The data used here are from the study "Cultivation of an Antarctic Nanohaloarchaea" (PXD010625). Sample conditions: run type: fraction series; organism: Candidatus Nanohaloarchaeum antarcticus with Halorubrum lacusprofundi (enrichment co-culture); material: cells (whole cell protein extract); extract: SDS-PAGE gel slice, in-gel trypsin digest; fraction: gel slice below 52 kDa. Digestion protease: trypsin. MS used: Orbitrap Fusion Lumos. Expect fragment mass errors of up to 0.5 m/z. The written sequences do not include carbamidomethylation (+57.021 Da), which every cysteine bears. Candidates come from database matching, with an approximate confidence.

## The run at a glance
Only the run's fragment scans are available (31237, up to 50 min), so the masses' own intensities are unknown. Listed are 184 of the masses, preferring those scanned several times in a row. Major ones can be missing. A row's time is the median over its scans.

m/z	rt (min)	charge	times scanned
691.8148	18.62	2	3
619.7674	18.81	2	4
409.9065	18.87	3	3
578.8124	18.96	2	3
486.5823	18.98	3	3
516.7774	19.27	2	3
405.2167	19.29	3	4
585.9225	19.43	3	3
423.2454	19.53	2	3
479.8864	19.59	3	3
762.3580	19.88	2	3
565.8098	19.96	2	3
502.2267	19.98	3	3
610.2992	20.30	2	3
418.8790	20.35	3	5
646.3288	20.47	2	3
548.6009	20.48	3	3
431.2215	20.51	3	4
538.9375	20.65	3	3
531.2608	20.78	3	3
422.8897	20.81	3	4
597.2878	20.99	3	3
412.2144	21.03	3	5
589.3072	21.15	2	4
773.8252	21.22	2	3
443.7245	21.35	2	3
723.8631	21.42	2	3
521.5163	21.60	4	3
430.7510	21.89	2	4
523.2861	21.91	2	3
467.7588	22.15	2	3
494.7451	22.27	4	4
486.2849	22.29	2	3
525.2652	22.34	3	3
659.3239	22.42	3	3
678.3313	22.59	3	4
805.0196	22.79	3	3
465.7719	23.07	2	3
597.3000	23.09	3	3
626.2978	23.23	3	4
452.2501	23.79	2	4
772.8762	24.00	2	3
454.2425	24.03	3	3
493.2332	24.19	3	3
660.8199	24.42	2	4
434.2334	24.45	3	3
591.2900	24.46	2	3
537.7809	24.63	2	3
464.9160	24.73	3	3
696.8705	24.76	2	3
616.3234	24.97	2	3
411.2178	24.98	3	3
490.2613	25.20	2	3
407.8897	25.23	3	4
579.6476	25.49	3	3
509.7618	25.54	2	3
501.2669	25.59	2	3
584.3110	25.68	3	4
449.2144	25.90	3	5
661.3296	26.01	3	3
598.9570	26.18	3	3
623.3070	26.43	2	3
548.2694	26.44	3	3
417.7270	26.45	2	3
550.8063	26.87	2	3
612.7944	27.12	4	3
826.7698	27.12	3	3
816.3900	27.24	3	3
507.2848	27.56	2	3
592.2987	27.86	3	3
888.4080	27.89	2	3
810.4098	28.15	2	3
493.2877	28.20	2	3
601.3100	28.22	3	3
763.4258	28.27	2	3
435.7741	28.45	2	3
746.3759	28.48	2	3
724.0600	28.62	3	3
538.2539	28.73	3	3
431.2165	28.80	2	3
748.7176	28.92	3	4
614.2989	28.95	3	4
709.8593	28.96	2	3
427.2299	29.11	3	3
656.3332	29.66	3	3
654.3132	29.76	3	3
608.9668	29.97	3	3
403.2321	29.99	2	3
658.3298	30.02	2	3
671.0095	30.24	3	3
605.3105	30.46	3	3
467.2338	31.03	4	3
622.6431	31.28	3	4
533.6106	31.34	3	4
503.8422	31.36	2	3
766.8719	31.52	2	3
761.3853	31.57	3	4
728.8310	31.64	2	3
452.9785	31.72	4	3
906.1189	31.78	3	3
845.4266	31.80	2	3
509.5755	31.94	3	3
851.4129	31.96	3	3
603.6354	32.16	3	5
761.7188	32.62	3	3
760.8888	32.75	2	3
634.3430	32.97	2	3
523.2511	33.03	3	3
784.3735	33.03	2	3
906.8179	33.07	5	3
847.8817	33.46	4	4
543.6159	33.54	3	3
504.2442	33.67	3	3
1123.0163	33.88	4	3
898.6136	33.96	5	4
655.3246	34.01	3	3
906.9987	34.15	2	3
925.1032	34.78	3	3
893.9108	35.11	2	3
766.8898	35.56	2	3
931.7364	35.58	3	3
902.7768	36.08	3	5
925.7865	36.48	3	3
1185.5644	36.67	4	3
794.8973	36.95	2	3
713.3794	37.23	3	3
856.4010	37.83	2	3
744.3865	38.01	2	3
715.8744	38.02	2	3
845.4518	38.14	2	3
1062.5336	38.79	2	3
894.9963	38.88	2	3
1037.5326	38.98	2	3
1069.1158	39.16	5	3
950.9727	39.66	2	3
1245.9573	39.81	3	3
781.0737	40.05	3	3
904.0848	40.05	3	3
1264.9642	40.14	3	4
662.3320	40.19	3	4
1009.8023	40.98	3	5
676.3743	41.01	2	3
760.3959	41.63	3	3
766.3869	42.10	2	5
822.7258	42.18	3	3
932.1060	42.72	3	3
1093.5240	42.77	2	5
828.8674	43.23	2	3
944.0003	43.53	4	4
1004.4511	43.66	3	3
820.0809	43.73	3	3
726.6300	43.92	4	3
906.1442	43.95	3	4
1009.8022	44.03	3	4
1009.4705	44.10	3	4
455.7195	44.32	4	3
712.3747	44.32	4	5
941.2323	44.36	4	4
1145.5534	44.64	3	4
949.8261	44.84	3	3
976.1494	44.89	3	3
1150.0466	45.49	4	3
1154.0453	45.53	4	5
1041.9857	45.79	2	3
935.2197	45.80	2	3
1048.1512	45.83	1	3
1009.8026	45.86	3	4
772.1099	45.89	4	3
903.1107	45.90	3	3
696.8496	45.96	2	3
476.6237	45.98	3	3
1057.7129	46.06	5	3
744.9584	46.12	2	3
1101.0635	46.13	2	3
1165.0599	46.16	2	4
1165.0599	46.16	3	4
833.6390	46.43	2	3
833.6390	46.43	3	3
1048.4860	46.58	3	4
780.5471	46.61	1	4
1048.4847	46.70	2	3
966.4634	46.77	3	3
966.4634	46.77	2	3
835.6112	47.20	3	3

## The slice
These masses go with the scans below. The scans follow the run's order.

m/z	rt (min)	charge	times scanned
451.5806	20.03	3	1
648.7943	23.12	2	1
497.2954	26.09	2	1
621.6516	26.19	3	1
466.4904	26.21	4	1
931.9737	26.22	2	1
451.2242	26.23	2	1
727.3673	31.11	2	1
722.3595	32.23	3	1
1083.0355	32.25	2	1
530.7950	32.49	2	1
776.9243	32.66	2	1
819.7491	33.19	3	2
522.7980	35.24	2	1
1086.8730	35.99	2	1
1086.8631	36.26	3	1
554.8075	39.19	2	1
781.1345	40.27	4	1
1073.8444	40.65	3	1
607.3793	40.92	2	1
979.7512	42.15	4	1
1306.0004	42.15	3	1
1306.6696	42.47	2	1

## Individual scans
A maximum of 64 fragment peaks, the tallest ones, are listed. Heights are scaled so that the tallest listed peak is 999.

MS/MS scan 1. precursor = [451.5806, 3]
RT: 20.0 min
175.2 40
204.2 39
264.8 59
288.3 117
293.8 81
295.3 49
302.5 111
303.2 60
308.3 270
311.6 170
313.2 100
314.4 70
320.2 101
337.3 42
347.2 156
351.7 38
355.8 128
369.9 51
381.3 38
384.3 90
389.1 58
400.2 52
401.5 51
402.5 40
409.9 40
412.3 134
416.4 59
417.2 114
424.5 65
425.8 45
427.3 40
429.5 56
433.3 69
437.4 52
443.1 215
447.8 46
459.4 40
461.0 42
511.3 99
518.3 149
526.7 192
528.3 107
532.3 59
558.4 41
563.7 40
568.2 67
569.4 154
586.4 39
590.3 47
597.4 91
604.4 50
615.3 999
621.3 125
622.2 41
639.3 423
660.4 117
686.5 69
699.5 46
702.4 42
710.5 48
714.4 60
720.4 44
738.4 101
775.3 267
Putative peptide: TTDVIHAGGALAAR (moderate, 70%)
Fragment annotation:
- y7 2+, 308.3
- y10 3+, 313.2
- y12 3+, 384.3
- y9 2+ or y4-H2O, 412.3
- b4, 417.2
- y11 2+, 518.3
- y6, 558.4
- y7, 615.3
- a6, 639.3
- y8, 686.5
- b7, 738.4

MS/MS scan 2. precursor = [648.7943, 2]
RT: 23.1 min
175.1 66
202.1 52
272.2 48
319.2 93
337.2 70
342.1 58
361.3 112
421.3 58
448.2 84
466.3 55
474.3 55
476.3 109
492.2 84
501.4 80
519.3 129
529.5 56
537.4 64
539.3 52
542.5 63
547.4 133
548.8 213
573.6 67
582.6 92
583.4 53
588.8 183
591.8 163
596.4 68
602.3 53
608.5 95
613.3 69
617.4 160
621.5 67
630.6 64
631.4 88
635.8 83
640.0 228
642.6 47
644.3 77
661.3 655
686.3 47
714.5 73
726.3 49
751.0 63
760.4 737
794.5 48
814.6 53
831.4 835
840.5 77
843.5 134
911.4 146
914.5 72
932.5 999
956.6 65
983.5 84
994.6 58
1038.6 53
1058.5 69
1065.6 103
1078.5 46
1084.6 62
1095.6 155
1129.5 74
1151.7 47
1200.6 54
Putative peptide: SGGYTAVNADADR (very strong, 99%)
Fragment annotation:
- y1, 175.1
- b3, 202.1
- y2-H2O, 272.2
- a4, 337.2
- y3, 361.3
- b5-H2O, 448.2
- b5, 466.3
- y4, 476.3
- b6-H2O, 519.3
- b6, 537.4
- y5, 547.4
- prec-H2O 2+, 640.0
- y6-NH3, 644.3
- y6, 661.3
- y7, 760.4
- y8, 831.4
- y9-H2O, 914.5
- y9, 932.5
- y10-NH3, 1078.5
- y10, 1095.6

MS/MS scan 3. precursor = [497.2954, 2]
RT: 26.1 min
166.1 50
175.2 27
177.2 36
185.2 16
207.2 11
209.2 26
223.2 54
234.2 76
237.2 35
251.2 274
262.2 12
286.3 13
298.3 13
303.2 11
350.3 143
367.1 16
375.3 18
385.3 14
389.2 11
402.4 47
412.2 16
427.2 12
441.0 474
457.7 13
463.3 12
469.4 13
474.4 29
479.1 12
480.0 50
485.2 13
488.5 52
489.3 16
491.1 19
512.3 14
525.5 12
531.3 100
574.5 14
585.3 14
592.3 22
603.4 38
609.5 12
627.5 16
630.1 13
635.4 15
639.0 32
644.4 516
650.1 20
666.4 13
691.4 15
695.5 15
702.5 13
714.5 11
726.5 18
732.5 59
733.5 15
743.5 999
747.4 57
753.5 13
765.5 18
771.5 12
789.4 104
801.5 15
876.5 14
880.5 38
Putative peptide: LHVLEVQR (very strong, 99%)
Fragment annotation:
- y1, 175.2
- a2, 223.2
- b2-NH3, 234.2
- b2, 251.2
- b3, 350.3
- y3, 402.4
- y7 2+, 441.0
- prec-H2O 2+, 488.5
- y4, 531.3
- b5, 592.3
- y5, 644.4
- y6, 743.5
- y7, 880.5

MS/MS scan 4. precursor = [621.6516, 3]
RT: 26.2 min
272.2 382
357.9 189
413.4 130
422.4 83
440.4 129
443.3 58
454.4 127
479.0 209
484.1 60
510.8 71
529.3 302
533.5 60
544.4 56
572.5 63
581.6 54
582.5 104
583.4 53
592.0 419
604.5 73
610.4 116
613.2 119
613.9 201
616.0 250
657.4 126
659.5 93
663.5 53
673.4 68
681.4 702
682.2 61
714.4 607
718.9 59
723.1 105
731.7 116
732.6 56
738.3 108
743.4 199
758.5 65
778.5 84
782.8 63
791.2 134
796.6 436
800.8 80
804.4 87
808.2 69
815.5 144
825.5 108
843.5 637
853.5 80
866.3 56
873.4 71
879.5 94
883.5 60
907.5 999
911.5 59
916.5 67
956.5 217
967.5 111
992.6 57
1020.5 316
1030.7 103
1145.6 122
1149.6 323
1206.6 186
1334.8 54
Putative peptide: VFRYDPEIEGKQEPR (very strong, 99%)
Fragment annotation:
- y2, 272.2
- y6 2+, 357.9
- y7-H2O 2+, 413.4
- y7 2+, 422.4
- b7 2+, 454.4
- y8 2+, 479.0
- b8 2+, 510.8
- y4, 529.3
- y10 2+, 592.0
- prec-H2O 3+, 616.0
- y5, 657.4
- b5-H2O, 663.5
- b5, 681.4
- b5 isotope, 682.2
- y6, 714.4
- b12-H2O 2+, 723.1
- b12 2+, 731.7
- b6, 778.5
- b13 2+, 796.6
- y7-H2O, 825.5
- y7, 843.5
- b7, 907.5
- y8, 956.5
- b8, 1020.5
- b9, 1149.6
- b10, 1206.6
- b11, 1334.8

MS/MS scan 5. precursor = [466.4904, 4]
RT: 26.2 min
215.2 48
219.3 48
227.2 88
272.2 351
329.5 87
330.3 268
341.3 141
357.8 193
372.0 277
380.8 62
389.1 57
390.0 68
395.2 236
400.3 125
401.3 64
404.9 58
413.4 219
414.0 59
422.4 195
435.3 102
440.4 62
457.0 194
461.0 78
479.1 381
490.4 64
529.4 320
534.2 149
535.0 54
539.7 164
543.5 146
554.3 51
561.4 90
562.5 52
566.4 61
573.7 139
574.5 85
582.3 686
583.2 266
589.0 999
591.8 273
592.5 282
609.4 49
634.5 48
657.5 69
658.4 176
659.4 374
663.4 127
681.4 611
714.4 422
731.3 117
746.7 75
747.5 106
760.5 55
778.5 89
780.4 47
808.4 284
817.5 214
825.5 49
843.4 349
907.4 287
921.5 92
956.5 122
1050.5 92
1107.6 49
The same neutral mass as scan 4, in a different charge state and at about the same time. Recurring here: that scan's y5, y6, y6 2+, y7, y7 2+, y8, y8 2+ and y10 2+.
Putative peptide: VFRYDPEIEGKQEPR (very strong, 99%)
Fragment annotation:
- a2, 219.3
- y2, 272.2
- b5 2+, 341.3
- y6 2+, 357.8
- b6 2+, 390.0
- y10 3+, 395.2
- y7-H2O 2+, 413.4
- y7 2+, 422.4
- y8 2+, 479.1
- y4, 529.4
- y13 3+, 539.7
- y9 2+, 543.5
- b4, 566.4
- y14 3+, 589.0
- y10 2+, 591.8
- y5, 657.5
- b5-H2O, 663.4
- b5, 681.4
- y6, 714.4
- b6-H2O, 760.5
- b6, 778.5
- y7-H2O, 825.5
- y7, 843.4
- b7, 907.4
- y8, 956.5

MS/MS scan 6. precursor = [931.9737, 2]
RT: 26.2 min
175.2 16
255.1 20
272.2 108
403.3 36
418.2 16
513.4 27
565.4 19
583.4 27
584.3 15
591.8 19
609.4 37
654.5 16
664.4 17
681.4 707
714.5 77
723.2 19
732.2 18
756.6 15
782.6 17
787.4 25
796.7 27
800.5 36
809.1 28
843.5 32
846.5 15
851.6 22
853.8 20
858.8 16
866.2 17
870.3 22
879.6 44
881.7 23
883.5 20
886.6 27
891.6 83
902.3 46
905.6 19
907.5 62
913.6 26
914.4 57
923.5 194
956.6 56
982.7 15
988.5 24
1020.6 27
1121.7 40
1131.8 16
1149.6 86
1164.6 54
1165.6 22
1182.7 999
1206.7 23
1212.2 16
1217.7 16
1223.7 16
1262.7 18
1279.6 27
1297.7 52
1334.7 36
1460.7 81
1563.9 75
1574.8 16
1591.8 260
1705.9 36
Same neutral mass as scan 4, in a different charge state and at about the same time. The peaks in common include scan 4's b8, b9, b10, b11, y2, y6, y7 and y8.
Putative peptide: VFRYDPEIEGKQEPR (very strong, 99%)
Fragment annotation:
- y1, 175.2
- y2, 272.2
- b3, 403.3
- b5-NH3, 664.4
- b5, 681.4
- y6, 714.5
- y13 2+, 809.1
- y7, 843.5
- b7, 907.5
- y8, 956.6
- b8, 1020.6
- a9, 1121.7
- b9, 1149.6
- y10-H2O, 1164.6
- y10, 1182.7
- b10, 1206.7
- y11-H2O, 1279.6
- y11, 1297.7
- b11, 1334.7
- y12, 1460.7
- a13, 1563.9
- b13-NH3, 1574.8
- b13, 1591.8

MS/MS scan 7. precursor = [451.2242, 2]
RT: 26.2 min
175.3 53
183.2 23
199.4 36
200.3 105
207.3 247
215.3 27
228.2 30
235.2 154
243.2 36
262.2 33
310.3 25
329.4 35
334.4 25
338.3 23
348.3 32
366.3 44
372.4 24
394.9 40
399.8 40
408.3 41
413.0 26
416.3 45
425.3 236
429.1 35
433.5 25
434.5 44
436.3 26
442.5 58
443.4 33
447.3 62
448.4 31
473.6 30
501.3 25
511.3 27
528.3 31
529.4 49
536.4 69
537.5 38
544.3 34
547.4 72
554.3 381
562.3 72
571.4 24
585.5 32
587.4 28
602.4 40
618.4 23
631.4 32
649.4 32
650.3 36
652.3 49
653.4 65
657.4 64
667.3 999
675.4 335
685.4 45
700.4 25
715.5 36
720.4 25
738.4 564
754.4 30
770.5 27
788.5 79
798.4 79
Putative peptide: YAIEYSR (very strong, 99%)
Fragment annotation:
- y1, 175.3
- a2, 207.3
- b2, 235.2
- y2, 262.2
- b3, 348.3
- y3-NH3, 408.3
- y3, 425.3
- y4-H2O, 536.4
- y4, 554.3
- y5-H2O, 649.4
- y5-NH3, 650.3
- y5, 667.3
- y6, 738.4

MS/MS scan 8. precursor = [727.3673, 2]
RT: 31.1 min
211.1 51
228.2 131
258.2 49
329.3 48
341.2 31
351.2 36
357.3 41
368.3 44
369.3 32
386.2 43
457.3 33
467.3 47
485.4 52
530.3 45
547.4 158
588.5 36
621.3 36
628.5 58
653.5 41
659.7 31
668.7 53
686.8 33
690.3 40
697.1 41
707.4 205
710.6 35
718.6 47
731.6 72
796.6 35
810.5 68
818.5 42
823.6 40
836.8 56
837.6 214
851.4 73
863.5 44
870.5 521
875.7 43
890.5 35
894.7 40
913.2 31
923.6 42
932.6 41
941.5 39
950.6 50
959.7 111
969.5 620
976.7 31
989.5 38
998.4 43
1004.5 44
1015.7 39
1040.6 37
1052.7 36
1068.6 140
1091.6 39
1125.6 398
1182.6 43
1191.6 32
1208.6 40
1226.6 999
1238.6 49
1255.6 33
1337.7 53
Putative peptide: VQTGVVYCPFQR (very strong, 99%)
Fragment annotation:
- b2-NH3, 211.1
- b2, 228.2
- b3, 329.3
- b4-H2O, 368.3
- b4, 386.2
- a5, 457.3
- b5-H2O, 467.3
- b5, 485.4
- y4-NH3, 530.3
- y4, 547.4
- y5-NH3, 690.3
- y5, 707.4
- prec-H2O 2+, 718.6
- y6, 870.5
- b8-NH3, 890.5
- y7, 969.5
- b9, 1004.5
- y8, 1068.6
- y9, 1125.6
- y10-H2O, 1208.6
- y10, 1226.6
- y11-NH3, 1337.7

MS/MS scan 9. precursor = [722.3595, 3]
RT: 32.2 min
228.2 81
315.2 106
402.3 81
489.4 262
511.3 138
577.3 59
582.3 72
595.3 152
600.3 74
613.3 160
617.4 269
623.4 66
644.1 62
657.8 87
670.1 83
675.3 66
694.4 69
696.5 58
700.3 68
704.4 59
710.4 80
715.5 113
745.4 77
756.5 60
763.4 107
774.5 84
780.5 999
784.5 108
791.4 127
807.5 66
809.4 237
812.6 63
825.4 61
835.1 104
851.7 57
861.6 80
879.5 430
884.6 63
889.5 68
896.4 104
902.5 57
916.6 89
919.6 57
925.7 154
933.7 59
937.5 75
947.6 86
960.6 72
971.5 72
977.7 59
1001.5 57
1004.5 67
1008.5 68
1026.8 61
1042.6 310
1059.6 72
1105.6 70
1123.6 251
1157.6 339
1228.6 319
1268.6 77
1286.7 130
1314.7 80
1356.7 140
Putative peptide: INSPGGSPVQADYVYQSINR (very strong, 99%)
Fragment annotation:
- b2, 228.2
- b3, 315.2
- y3, 402.3
- y4, 489.4
- b7-H2O, 595.3
- y5-NH3, 600.3
- b7, 613.3
- y5, 617.4
- b13 2+, 644.1
- y11-H2O 2+, 670.1
- b8, 710.4
- y6-NH3, 763.4
- y6, 780.5
- b9-H2O, 791.4
- b9, 809.4
- y7, 879.5
- b10-H2O, 919.6
- b10, 937.5
- y18-H2O 2+, 960.6
- b11, 1008.5
- y19 2+, 1026.8
- y8, 1042.6
- b12-H2O, 1105.6
- b12, 1123.6
- y9, 1157.6
- y10, 1228.6
- b13-H2O, 1268.6
- b13, 1286.7
- y11, 1356.7

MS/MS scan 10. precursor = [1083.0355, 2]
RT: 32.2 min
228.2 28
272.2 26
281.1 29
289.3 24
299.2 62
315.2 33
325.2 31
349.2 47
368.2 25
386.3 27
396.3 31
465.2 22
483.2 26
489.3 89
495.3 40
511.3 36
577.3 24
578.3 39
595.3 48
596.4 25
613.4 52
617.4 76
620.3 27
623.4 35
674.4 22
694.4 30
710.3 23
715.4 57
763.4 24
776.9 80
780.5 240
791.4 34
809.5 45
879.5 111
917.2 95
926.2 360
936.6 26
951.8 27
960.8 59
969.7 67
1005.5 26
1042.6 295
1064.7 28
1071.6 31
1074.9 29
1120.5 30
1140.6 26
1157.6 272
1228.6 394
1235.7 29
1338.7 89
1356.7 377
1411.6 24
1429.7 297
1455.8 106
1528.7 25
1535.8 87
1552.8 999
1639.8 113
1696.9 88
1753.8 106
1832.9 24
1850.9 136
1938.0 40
The same neutral mass as scan 9, in a different charge state and at about the same time. The peaks in common include scan 9's y4, y5, y6, y7, y8, y9, y10 and y11.
Putative peptide: INSPGGSPVQADYVYQSINR (very strong, 99%)
Fragment annotation:
- b2, 228.2
- y2-NH3, 272.2
- y2, 289.3
- b3, 315.2
- y4, 489.3
- b7-H2O, 595.3
- b7, 613.4
- y5, 617.4
- b8, 710.3
- y6-NH3, 763.4
- y13 2+, 776.9
- y6, 780.5
- b9-H2O, 791.4
- b9, 809.5
- y7, 879.5
- y17-H2O 2+, 917.2
- y17 2+, 926.2
- y18 2+, 969.7
- y8, 1042.6
- y9-NH3, 1140.6
- y9, 1157.6
- y10, 1228.6
- y11-H2O, 1338.7
- y11, 1356.7
- y12, 1455.8
- y13-NH3, 1535.8
- y13, 1552.8
- y14, 1639.8
- y15, 1696.9
- y16, 1753.8
- y17-H2O, 1832.9
- y17, 1850.9
- y18, 1938.0

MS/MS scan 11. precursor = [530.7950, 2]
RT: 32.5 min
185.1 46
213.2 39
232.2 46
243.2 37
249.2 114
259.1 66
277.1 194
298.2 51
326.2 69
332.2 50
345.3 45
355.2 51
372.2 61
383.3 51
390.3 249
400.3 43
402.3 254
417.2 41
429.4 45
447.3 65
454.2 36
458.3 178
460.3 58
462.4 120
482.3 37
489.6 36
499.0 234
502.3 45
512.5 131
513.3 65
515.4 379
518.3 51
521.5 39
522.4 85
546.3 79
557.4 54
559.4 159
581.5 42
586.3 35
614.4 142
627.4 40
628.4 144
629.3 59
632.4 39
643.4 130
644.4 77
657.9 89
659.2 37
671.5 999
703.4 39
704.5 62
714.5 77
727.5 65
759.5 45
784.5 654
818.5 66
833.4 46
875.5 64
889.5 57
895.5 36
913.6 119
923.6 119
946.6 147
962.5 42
Putative peptide: M[+15.9949]ELGVIGLGR (very strong, 99%)
Fragment annotation:
- y2, 232.2
- a2, 249.2
- b2-H2O, 259.1
- b2, 277.1
- y3, 345.3
- b3-H2O, 372.2
- b3, 390.3
- y4, 402.3
- b4, 447.3
- y5, 515.4
- a5, 518.3
- b5, 546.3
- y6, 614.4
- y7, 671.5
- y8, 784.5
- y9-H2O, 895.5
- y9, 913.6

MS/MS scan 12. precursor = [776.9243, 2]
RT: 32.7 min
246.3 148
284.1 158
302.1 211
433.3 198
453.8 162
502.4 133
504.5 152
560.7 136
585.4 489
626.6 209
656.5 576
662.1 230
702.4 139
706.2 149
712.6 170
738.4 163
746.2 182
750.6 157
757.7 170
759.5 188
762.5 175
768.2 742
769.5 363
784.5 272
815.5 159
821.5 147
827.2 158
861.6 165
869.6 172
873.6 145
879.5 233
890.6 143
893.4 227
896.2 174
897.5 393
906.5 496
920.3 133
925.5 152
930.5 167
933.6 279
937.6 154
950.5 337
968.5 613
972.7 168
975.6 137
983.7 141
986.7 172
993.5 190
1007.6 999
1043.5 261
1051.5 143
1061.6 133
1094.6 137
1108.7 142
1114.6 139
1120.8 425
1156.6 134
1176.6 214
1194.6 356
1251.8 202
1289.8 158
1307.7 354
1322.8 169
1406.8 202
Putative peptide: ETAMITHIAPELVK (very strong, 99%)
Fragment annotation:
- y2, 246.3
- b3-H2O, 284.1
- b3, 302.1
- b4, 433.3
- y8 2+, 453.8
- y9 2+, 504.5
- y5, 585.4
- y11 2+, 626.6
- y6, 656.5
- y12 2+, 662.1
- y13 2+, 712.6
- prec-H2O 2+, 768.2
- y7, 769.5
- b7, 784.5
- b8-H2O, 879.5
- b8, 897.5
- y8, 906.5
- b9-H2O, 950.5
- b9, 968.5
- y9, 1007.6
- y10, 1120.8
- b11-H2O, 1176.6
- b11, 1194.6
- y11, 1251.8
- b12-H2O, 1289.8
- b12, 1307.7
- y12, 1322.8
- b13, 1406.8

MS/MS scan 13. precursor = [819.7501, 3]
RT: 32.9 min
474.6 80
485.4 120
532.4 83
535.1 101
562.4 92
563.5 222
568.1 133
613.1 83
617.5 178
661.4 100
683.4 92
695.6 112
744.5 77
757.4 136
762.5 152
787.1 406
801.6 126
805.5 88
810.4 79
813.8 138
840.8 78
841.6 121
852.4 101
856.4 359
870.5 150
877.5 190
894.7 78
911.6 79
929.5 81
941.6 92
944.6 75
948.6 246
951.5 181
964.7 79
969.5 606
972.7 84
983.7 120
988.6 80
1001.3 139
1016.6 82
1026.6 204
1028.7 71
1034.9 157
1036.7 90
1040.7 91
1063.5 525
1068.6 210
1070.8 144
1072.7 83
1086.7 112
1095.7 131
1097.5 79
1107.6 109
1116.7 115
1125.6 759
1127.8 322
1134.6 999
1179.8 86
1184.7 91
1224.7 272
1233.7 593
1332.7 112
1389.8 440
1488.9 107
Putative peptide: VPAGTDEGELVGVVADADTVKESAK (very strong, 99%)
Fragment annotation:
- y10 2+, 532.4
- y5, 562.4
- b12 2+, 563.5
- y11 2+, 568.1
- b13 2+, 613.1
- y12 2+, 617.5
- y6, 661.4
- y14 2+, 695.6
- y7-H2O, 744.5
- y7, 762.5
- y24 3+, 787.1
- y16 2+, 801.6
- prec-H2O 3+, 813.8
- b9, 856.4
- y8, 877.5
- y18 2+, 894.7
- y9, 948.6
- b10-H2O, 951.5
- b10, 969.5
- y20 2+, 1016.6
- y10, 1063.5
- b11, 1068.6
- y22-H2O 2+, 1086.7
- y22 2+, 1095.7
- b12-H2O, 1107.6
- b12, 1125.6
- y11, 1134.6
- y24 2+, 1179.8
- b13, 1224.7
- y12, 1233.7
- y13, 1332.7
- y14, 1389.8
- y15, 1488.9

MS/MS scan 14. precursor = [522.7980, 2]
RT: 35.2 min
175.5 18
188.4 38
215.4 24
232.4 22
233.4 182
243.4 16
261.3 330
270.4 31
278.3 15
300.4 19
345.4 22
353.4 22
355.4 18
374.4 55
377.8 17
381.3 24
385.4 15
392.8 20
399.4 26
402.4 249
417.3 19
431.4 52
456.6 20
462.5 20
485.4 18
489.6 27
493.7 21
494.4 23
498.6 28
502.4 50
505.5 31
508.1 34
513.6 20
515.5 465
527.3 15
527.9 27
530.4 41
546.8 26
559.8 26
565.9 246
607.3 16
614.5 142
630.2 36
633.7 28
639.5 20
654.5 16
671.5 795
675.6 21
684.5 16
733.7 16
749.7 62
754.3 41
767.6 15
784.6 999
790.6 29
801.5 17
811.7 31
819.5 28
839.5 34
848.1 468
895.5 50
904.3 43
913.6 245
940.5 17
Compared with scan 11, this peptide measures about 15.99 Da lighter. The peaks in common include that scan's y2, y3, y4, y5, y6, y7, y8 and y9. Moved by the same mass: that scan's b2 to 261.3, b3 to 374.4, b4 to 431.4, b5 to 530.4.
Putative peptide: MELGVIGLGR (very strong, 99%)
Fragment annotation:
- y2, 232.4
- a2, 233.4
- b2, 261.3
- y3, 345.4
- b3, 374.4
- y4, 402.4
- b4, 431.4
- a5, 502.4
- y5, 515.5
- b5, 530.4
- y6, 614.5
- y7, 671.5
- y8, 784.6
- y9, 913.6

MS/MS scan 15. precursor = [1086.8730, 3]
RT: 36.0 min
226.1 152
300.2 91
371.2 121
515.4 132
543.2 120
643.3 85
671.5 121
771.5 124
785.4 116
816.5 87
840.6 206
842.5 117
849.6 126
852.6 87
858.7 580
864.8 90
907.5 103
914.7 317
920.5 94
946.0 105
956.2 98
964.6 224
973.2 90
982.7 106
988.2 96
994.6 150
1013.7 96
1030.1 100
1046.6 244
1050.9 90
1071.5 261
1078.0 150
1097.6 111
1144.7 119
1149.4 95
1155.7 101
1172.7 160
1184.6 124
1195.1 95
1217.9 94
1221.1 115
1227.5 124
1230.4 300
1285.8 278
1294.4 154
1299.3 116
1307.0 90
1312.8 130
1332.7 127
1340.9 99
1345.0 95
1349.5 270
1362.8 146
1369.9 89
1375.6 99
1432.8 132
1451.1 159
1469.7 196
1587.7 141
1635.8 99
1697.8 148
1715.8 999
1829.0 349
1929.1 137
Putative peptide: ATAIDAQQNGFNVVLPQECVFDRIEASHK isolated at M+1 (strong, 90%)
Fragment annotation:
- b3-H2O, 226.1
- y3, 371.2
- b6, 543.2
- b7, 671.5
- y7, 840.6
- y14-H2O 2+, 849.6
- y14 2+, 858.7
- y15 2+, 914.7
- y16 2+, 964.6
- y18 2+, 1071.5
- y19 2+, 1144.7
- y10-NH3, 1184.6
- y21 2+, 1230.4
- y22 2+, 1294.4
- b13-H2O, 1312.8
- y25 2+, 1451.1
- y14, 1715.8
- y15, 1829.0

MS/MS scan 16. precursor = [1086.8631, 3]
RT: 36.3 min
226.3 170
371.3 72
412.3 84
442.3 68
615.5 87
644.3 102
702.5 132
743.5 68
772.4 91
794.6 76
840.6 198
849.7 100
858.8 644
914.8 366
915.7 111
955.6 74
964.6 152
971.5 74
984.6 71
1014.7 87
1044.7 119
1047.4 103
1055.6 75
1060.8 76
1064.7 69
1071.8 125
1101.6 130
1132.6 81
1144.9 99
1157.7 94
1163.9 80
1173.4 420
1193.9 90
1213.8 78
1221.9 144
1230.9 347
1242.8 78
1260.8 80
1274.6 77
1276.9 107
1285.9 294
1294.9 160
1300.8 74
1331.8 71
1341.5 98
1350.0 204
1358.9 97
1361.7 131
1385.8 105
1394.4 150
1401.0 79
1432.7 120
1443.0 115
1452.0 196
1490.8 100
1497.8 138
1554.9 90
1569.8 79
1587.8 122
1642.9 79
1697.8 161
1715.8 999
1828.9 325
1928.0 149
Putative peptide: ATAIDAQQN[+0.9840]GFNVVLPQECVFDRIEASHK (weak, 50%); else ATAIDAQQNGFN[+0.9840]VVLPQECVFDRIEASHK (very weak, 20%)
Positional isomers that this scan does not fully resolve.
Fragment annotation (top candidate):
- y3, 371.3
- y4, 442.3
- b15 2+, 772.4
- y7, 840.6
- y14-H2O 2+, 849.7
- y14 2+, 858.8
- y15 2+, 914.8
- y8, 955.6
- y16 2+, 964.6
- b10, 971.5
- y19 2+, 1144.9
- y20 2+, 1173.4
- y21 2+, 1230.9
- y22-H2O 2+, 1285.9
- y22 2+, 1294.9
- b13, 1331.8
- y23-H2O 2+, 1350.0
- y23 2+, 1358.9
- y11, 1361.7
- y24 2+, 1394.4
- y25 2+, 1452.0
- y12, 1490.8
- y14-H2O, 1697.8
- y14, 1715.8
- y15, 1828.9
- y16, 1928.0

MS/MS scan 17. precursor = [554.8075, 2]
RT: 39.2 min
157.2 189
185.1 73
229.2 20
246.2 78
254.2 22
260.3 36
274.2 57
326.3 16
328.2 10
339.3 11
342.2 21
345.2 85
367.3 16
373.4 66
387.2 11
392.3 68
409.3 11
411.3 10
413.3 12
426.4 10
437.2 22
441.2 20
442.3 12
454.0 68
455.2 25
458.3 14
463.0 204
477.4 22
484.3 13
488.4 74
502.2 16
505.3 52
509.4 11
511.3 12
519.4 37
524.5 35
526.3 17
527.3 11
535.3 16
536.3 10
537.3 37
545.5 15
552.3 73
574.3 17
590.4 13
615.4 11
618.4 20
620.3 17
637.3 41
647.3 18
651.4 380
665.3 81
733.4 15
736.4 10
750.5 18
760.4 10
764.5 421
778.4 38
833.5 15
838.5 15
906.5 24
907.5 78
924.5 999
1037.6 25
Putative peptide: ALCLYDLLK (very strong, 99%)
Fragment annotation:
- a2, 157.2
- b2, 185.1
- y2, 260.3
- b3, 345.2
- y3, 373.4
- y7 2+, 463.0
- y4, 488.4
- y8 2+, 519.4
- y5, 651.4
- y6, 764.5
- y7-H2O, 906.5
- y7-NH3, 907.5
- y7, 924.5
- y8, 1037.6

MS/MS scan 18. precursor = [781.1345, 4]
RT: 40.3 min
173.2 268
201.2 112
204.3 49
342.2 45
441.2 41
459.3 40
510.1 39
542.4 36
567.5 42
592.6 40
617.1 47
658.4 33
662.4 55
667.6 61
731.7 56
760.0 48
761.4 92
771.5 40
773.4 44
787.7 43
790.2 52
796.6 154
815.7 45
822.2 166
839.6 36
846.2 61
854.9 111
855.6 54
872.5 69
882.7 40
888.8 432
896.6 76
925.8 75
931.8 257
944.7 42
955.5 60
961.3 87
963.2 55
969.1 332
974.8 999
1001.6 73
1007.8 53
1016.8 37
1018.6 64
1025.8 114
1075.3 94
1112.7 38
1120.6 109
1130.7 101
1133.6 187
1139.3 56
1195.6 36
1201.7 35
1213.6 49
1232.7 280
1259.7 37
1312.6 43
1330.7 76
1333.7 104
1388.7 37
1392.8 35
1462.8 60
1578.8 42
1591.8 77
Putative peptide: TVEETVGEKVEETVEETVDEKVEETVGK (very strong, 99%)
Fragment annotation:
- a2, 173.2
- b2, 201.2
- y2, 204.3
- b4-H2O, 441.2
- b4, 459.3
- y10 2+, 567.5
- y6, 662.4
- y7, 761.4
- y14 2+, 796.6
- y22 3+ or b15-NH3 2+, 822.2
- y15 2+, 846.2
- y23 3+, 854.9
- y8-NH3, 872.5
- y24 3+, 888.8
- y16 2+, 896.6
- y25 3+, 931.8
- b9-H2O, 955.5
- y17 2+, 961.3
- y26 3+, 974.8
- y9-NH3, 1001.6
- y9, 1018.6
- y18 2+, 1025.8
- y19 2+, 1075.3
- y10, 1133.6
- y20 2+, 1139.3
- b11, 1201.7
- y11, 1232.7
- b12-H2O, 1312.6
- b12, 1330.7
- y12, 1333.7
- y13, 1462.8
- y14, 1591.8

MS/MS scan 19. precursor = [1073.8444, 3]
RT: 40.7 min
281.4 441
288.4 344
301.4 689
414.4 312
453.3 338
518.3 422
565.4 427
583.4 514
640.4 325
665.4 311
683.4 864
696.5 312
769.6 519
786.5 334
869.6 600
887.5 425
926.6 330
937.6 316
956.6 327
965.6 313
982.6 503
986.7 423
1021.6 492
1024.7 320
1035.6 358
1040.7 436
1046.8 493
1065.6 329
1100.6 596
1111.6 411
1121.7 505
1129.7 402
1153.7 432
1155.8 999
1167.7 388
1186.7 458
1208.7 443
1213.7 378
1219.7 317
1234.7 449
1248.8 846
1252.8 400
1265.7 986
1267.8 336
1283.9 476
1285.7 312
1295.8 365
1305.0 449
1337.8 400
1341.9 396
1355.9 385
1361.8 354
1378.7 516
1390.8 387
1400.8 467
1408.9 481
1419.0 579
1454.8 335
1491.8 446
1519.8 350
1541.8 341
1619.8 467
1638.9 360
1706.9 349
Putative peptide: NSVIDEGATLEGVDLSGALIGSHTSITEGDDF (very strong, 99%)
Fragment annotation:
- b3, 301.4
- b4, 414.4
- y4, 453.3
- b6-H2O, 640.4
- y6, 683.4
- b8, 786.5
- b9-H2O, 869.6
- b9, 887.5
- b10-H2O, 982.6
- b11-H2O, 1111.6
- y10, 1121.7
- b11, 1129.7
- b12, 1186.7
- y11, 1208.7
- y12, 1265.7
- b13-H2O, 1267.8
- b13, 1285.7
- y13, 1378.7
- b14, 1400.8
- y14, 1491.8
- y16, 1619.8
- y17, 1706.9

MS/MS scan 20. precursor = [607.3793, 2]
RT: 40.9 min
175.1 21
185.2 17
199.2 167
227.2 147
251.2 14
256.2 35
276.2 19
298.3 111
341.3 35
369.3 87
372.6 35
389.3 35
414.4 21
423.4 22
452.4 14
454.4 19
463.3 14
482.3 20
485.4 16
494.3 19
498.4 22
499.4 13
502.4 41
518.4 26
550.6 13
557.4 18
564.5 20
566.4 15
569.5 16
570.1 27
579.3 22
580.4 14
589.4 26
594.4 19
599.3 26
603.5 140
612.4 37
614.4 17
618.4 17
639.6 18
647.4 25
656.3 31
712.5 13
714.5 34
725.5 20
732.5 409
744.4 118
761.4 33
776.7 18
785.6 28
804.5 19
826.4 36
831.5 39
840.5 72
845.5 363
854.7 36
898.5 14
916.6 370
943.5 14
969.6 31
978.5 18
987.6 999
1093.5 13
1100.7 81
Putative peptide: LLAAIETLLTR (very strong, 99%)
Fragment annotation:
- y1, 175.1
- a2, 199.2
- b2, 227.2
- y2, 276.2
- b3, 298.3
- a4, 341.3
- b4, 369.3
- y3, 389.3
- y7 2+, 423.4
- b5, 482.3
- y4, 502.4
- y5, 603.5
- b7, 712.5
- y6-H2O, 714.5
- y6, 732.5
- y7, 845.5
- y8, 916.6
- y9-H2O, 969.6
- y9, 987.6
- y10, 1100.7

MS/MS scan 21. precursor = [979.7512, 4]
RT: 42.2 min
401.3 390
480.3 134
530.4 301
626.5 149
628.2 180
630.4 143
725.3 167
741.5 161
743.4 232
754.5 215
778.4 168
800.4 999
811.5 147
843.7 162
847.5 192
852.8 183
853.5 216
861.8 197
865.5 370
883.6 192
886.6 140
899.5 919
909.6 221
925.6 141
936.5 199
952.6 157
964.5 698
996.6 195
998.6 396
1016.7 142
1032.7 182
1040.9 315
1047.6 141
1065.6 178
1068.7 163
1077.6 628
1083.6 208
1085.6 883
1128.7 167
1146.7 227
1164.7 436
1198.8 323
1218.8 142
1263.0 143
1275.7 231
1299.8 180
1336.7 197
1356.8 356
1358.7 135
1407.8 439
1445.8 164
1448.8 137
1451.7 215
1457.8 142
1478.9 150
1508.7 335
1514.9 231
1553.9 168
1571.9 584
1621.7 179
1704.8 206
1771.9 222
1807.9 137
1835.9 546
Putative peptide: TRDEEFSVLSGDDGLTLPVLSIGGTGTISVVGNVEPER (very strong, 98%)
Fragment annotation:
- y3, 401.3
- y4, 530.4
- y6-H2O, 725.3
- y6, 743.4
- b6, 778.4
- y7, 800.4
- b15 2+, 811.5
- b7-H2O, 847.5
- b7, 865.5
- y18 2+, 886.6
- y8, 899.5
- a8, 936.5
- b8, 964.5
- y9, 998.6
- b19 2+, 1016.7
- y21 2+, 1040.9
- b9, 1077.6
- y10, 1085.6
- b10, 1164.7
- y11, 1198.8
- y12, 1299.8
- b12, 1336.7
- y13, 1356.8
- b13, 1451.7
- y14, 1457.8
- b14, 1508.7
- y15, 1514.9
- y16-H2O, 1553.9
- y16, 1571.9
- b15, 1621.7
- b16-H2O, 1704.8
- y18, 1771.9
- b17, 1835.9

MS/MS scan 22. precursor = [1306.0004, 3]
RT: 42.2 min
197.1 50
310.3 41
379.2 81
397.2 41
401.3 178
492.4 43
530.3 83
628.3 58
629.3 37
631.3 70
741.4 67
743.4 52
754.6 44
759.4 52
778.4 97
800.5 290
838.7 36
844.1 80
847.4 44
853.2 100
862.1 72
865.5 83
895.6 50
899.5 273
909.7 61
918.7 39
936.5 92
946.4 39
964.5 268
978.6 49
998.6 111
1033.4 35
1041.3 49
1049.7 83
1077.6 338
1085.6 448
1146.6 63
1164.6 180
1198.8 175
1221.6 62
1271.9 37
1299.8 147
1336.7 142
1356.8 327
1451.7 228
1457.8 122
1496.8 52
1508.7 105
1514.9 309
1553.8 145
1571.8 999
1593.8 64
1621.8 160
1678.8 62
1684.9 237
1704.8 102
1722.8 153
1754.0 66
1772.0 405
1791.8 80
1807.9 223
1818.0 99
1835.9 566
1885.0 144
The same neutral mass as scan 21, in a different charge state and at about the same time. Recurring here: that scan's y11, y12, y13, y14, y15, y16, y18 and y21 2+.
Putative peptide: TRDEEFSVLSGDDGLTLPVLSIGGTGTISVVGNVEPER (very strong, 99%)
Fragment annotation:
- y3, 401.3
- y4, 530.3
- b5, 631.3
- y6, 743.4
- b6, 778.4
- y7, 800.5
- b7-H2O, 847.4
- b16 2+, 862.1
- b7, 865.5
- y8, 899.5
- b17 2+, 918.7
- a8, 936.5
- b8-H2O, 946.4
- b8, 964.5
- y9, 998.6
- y21 2+, 1041.3
- b9, 1077.6
- y10, 1085.6
- b10-H2O, 1146.6
- b10, 1164.6
- y11, 1198.8
- b11, 1221.6
- b25-H2O 2+, 1271.9
- y12, 1299.8
- b12, 1336.7
- y13, 1356.8
- b13, 1451.7
- y14, 1457.8
- y15-H2O, 1496.8
- b14, 1508.7
- y15, 1514.9
- y16-H2O, 1553.8
- y16, 1571.8
- a15, 1593.8
- b15, 1621.8
- y17, 1684.9
- b16-H2O, 1704.8
- b16, 1722.8
- y18-H2O, 1754.0
- y18, 1772.0
- a17, 1807.9
- b17-H2O, 1818.0
- b17, 1835.9
- y19, 1885.0

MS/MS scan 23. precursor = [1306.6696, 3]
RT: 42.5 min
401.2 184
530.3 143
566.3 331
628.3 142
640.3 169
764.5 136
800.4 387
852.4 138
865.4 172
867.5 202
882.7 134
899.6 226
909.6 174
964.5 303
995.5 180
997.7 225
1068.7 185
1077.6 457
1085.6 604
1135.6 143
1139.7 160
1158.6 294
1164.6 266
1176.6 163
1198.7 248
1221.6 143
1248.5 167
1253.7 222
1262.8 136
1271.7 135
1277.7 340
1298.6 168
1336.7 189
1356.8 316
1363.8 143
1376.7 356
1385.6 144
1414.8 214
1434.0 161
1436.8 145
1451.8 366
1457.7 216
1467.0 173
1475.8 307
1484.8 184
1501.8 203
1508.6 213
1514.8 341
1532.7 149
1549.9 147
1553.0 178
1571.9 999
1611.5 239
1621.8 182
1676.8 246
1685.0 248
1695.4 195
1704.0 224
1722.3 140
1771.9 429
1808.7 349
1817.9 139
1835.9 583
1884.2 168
Putative peptide: TRDEEFSVLSGDDGLTLPVLSIGGTGTISVVGNVEPER isolated at M+2 (very strong, 99%)
Fragment annotation:
- y3, 401.2
- y4, 530.3
- y7, 800.4
- b7, 865.4
- y8, 899.6
- b8, 964.5
- b9, 1077.6
- y10, 1085.6
- b10, 1164.6
- y11, 1198.7
- b11, 1221.6
- b25-H2O 2+, 1271.7
- b12, 1336.7
- y13, 1356.8
- y28 2+, 1376.7
- b13, 1451.8
- y14, 1457.7
- y15, 1514.8
- b31-H2O 2+, 1549.9
- y16, 1571.9
- b15, 1621.8
- y17, 1685.0
- y18, 1771.9
- b17-H2O, 1817.9
- b17, 1835.9

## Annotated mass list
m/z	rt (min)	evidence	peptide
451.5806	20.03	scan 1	TTDVIHAGGALAAR (uncertain)
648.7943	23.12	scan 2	SGGYTAVNADADR
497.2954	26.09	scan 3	LHVLEVQR
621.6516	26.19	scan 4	VFRYDPEIEGKQEPR
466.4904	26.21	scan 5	VFRYDPEIEGKQEPR
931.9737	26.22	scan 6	VFRYDPEIEGKQEPR
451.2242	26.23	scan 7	YAIEYSR
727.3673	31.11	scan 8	VQTGVVYCPFQR
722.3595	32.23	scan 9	INSPGGSPVQADYVYQSINR
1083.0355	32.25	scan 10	INSPGGSPVQADYVYQSINR
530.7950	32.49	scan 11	M[+15.9949]ELGVIGLGR
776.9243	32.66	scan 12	ETAMITHIAPELVK
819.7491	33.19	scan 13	VPAGTDEGELVGVVADADTVKESAK
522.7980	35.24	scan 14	MELGVIGLGR
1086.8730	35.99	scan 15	ATAIDAQQNGFNVVLPQECVFDRIEASHK isolated at M+1
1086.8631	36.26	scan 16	ATAIDAQQN[+0.9840]GFNVVLPQECVFDRIEASHK (uncertain)
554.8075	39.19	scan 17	ALCLYDLLK
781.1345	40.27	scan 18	TVEETVGEKVEETVEETVDEKVEETVGK
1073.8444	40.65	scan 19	NSVIDEGATLEGVDLSGALIGSHTSITEGDDF
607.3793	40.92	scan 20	LLAAIETLLTR
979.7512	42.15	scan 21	TRDEEFSVLSGDDGLTLPVLSIGGTGTISVVGNVEPER
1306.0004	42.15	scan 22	TRDEEFSVLSGDDGLTLPVLSIGGTGTISVVGNVEPER
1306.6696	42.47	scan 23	TRDEEFSVLSGDDGLTLPVLSIGGTGTISVVGNVEPER isolated at M+2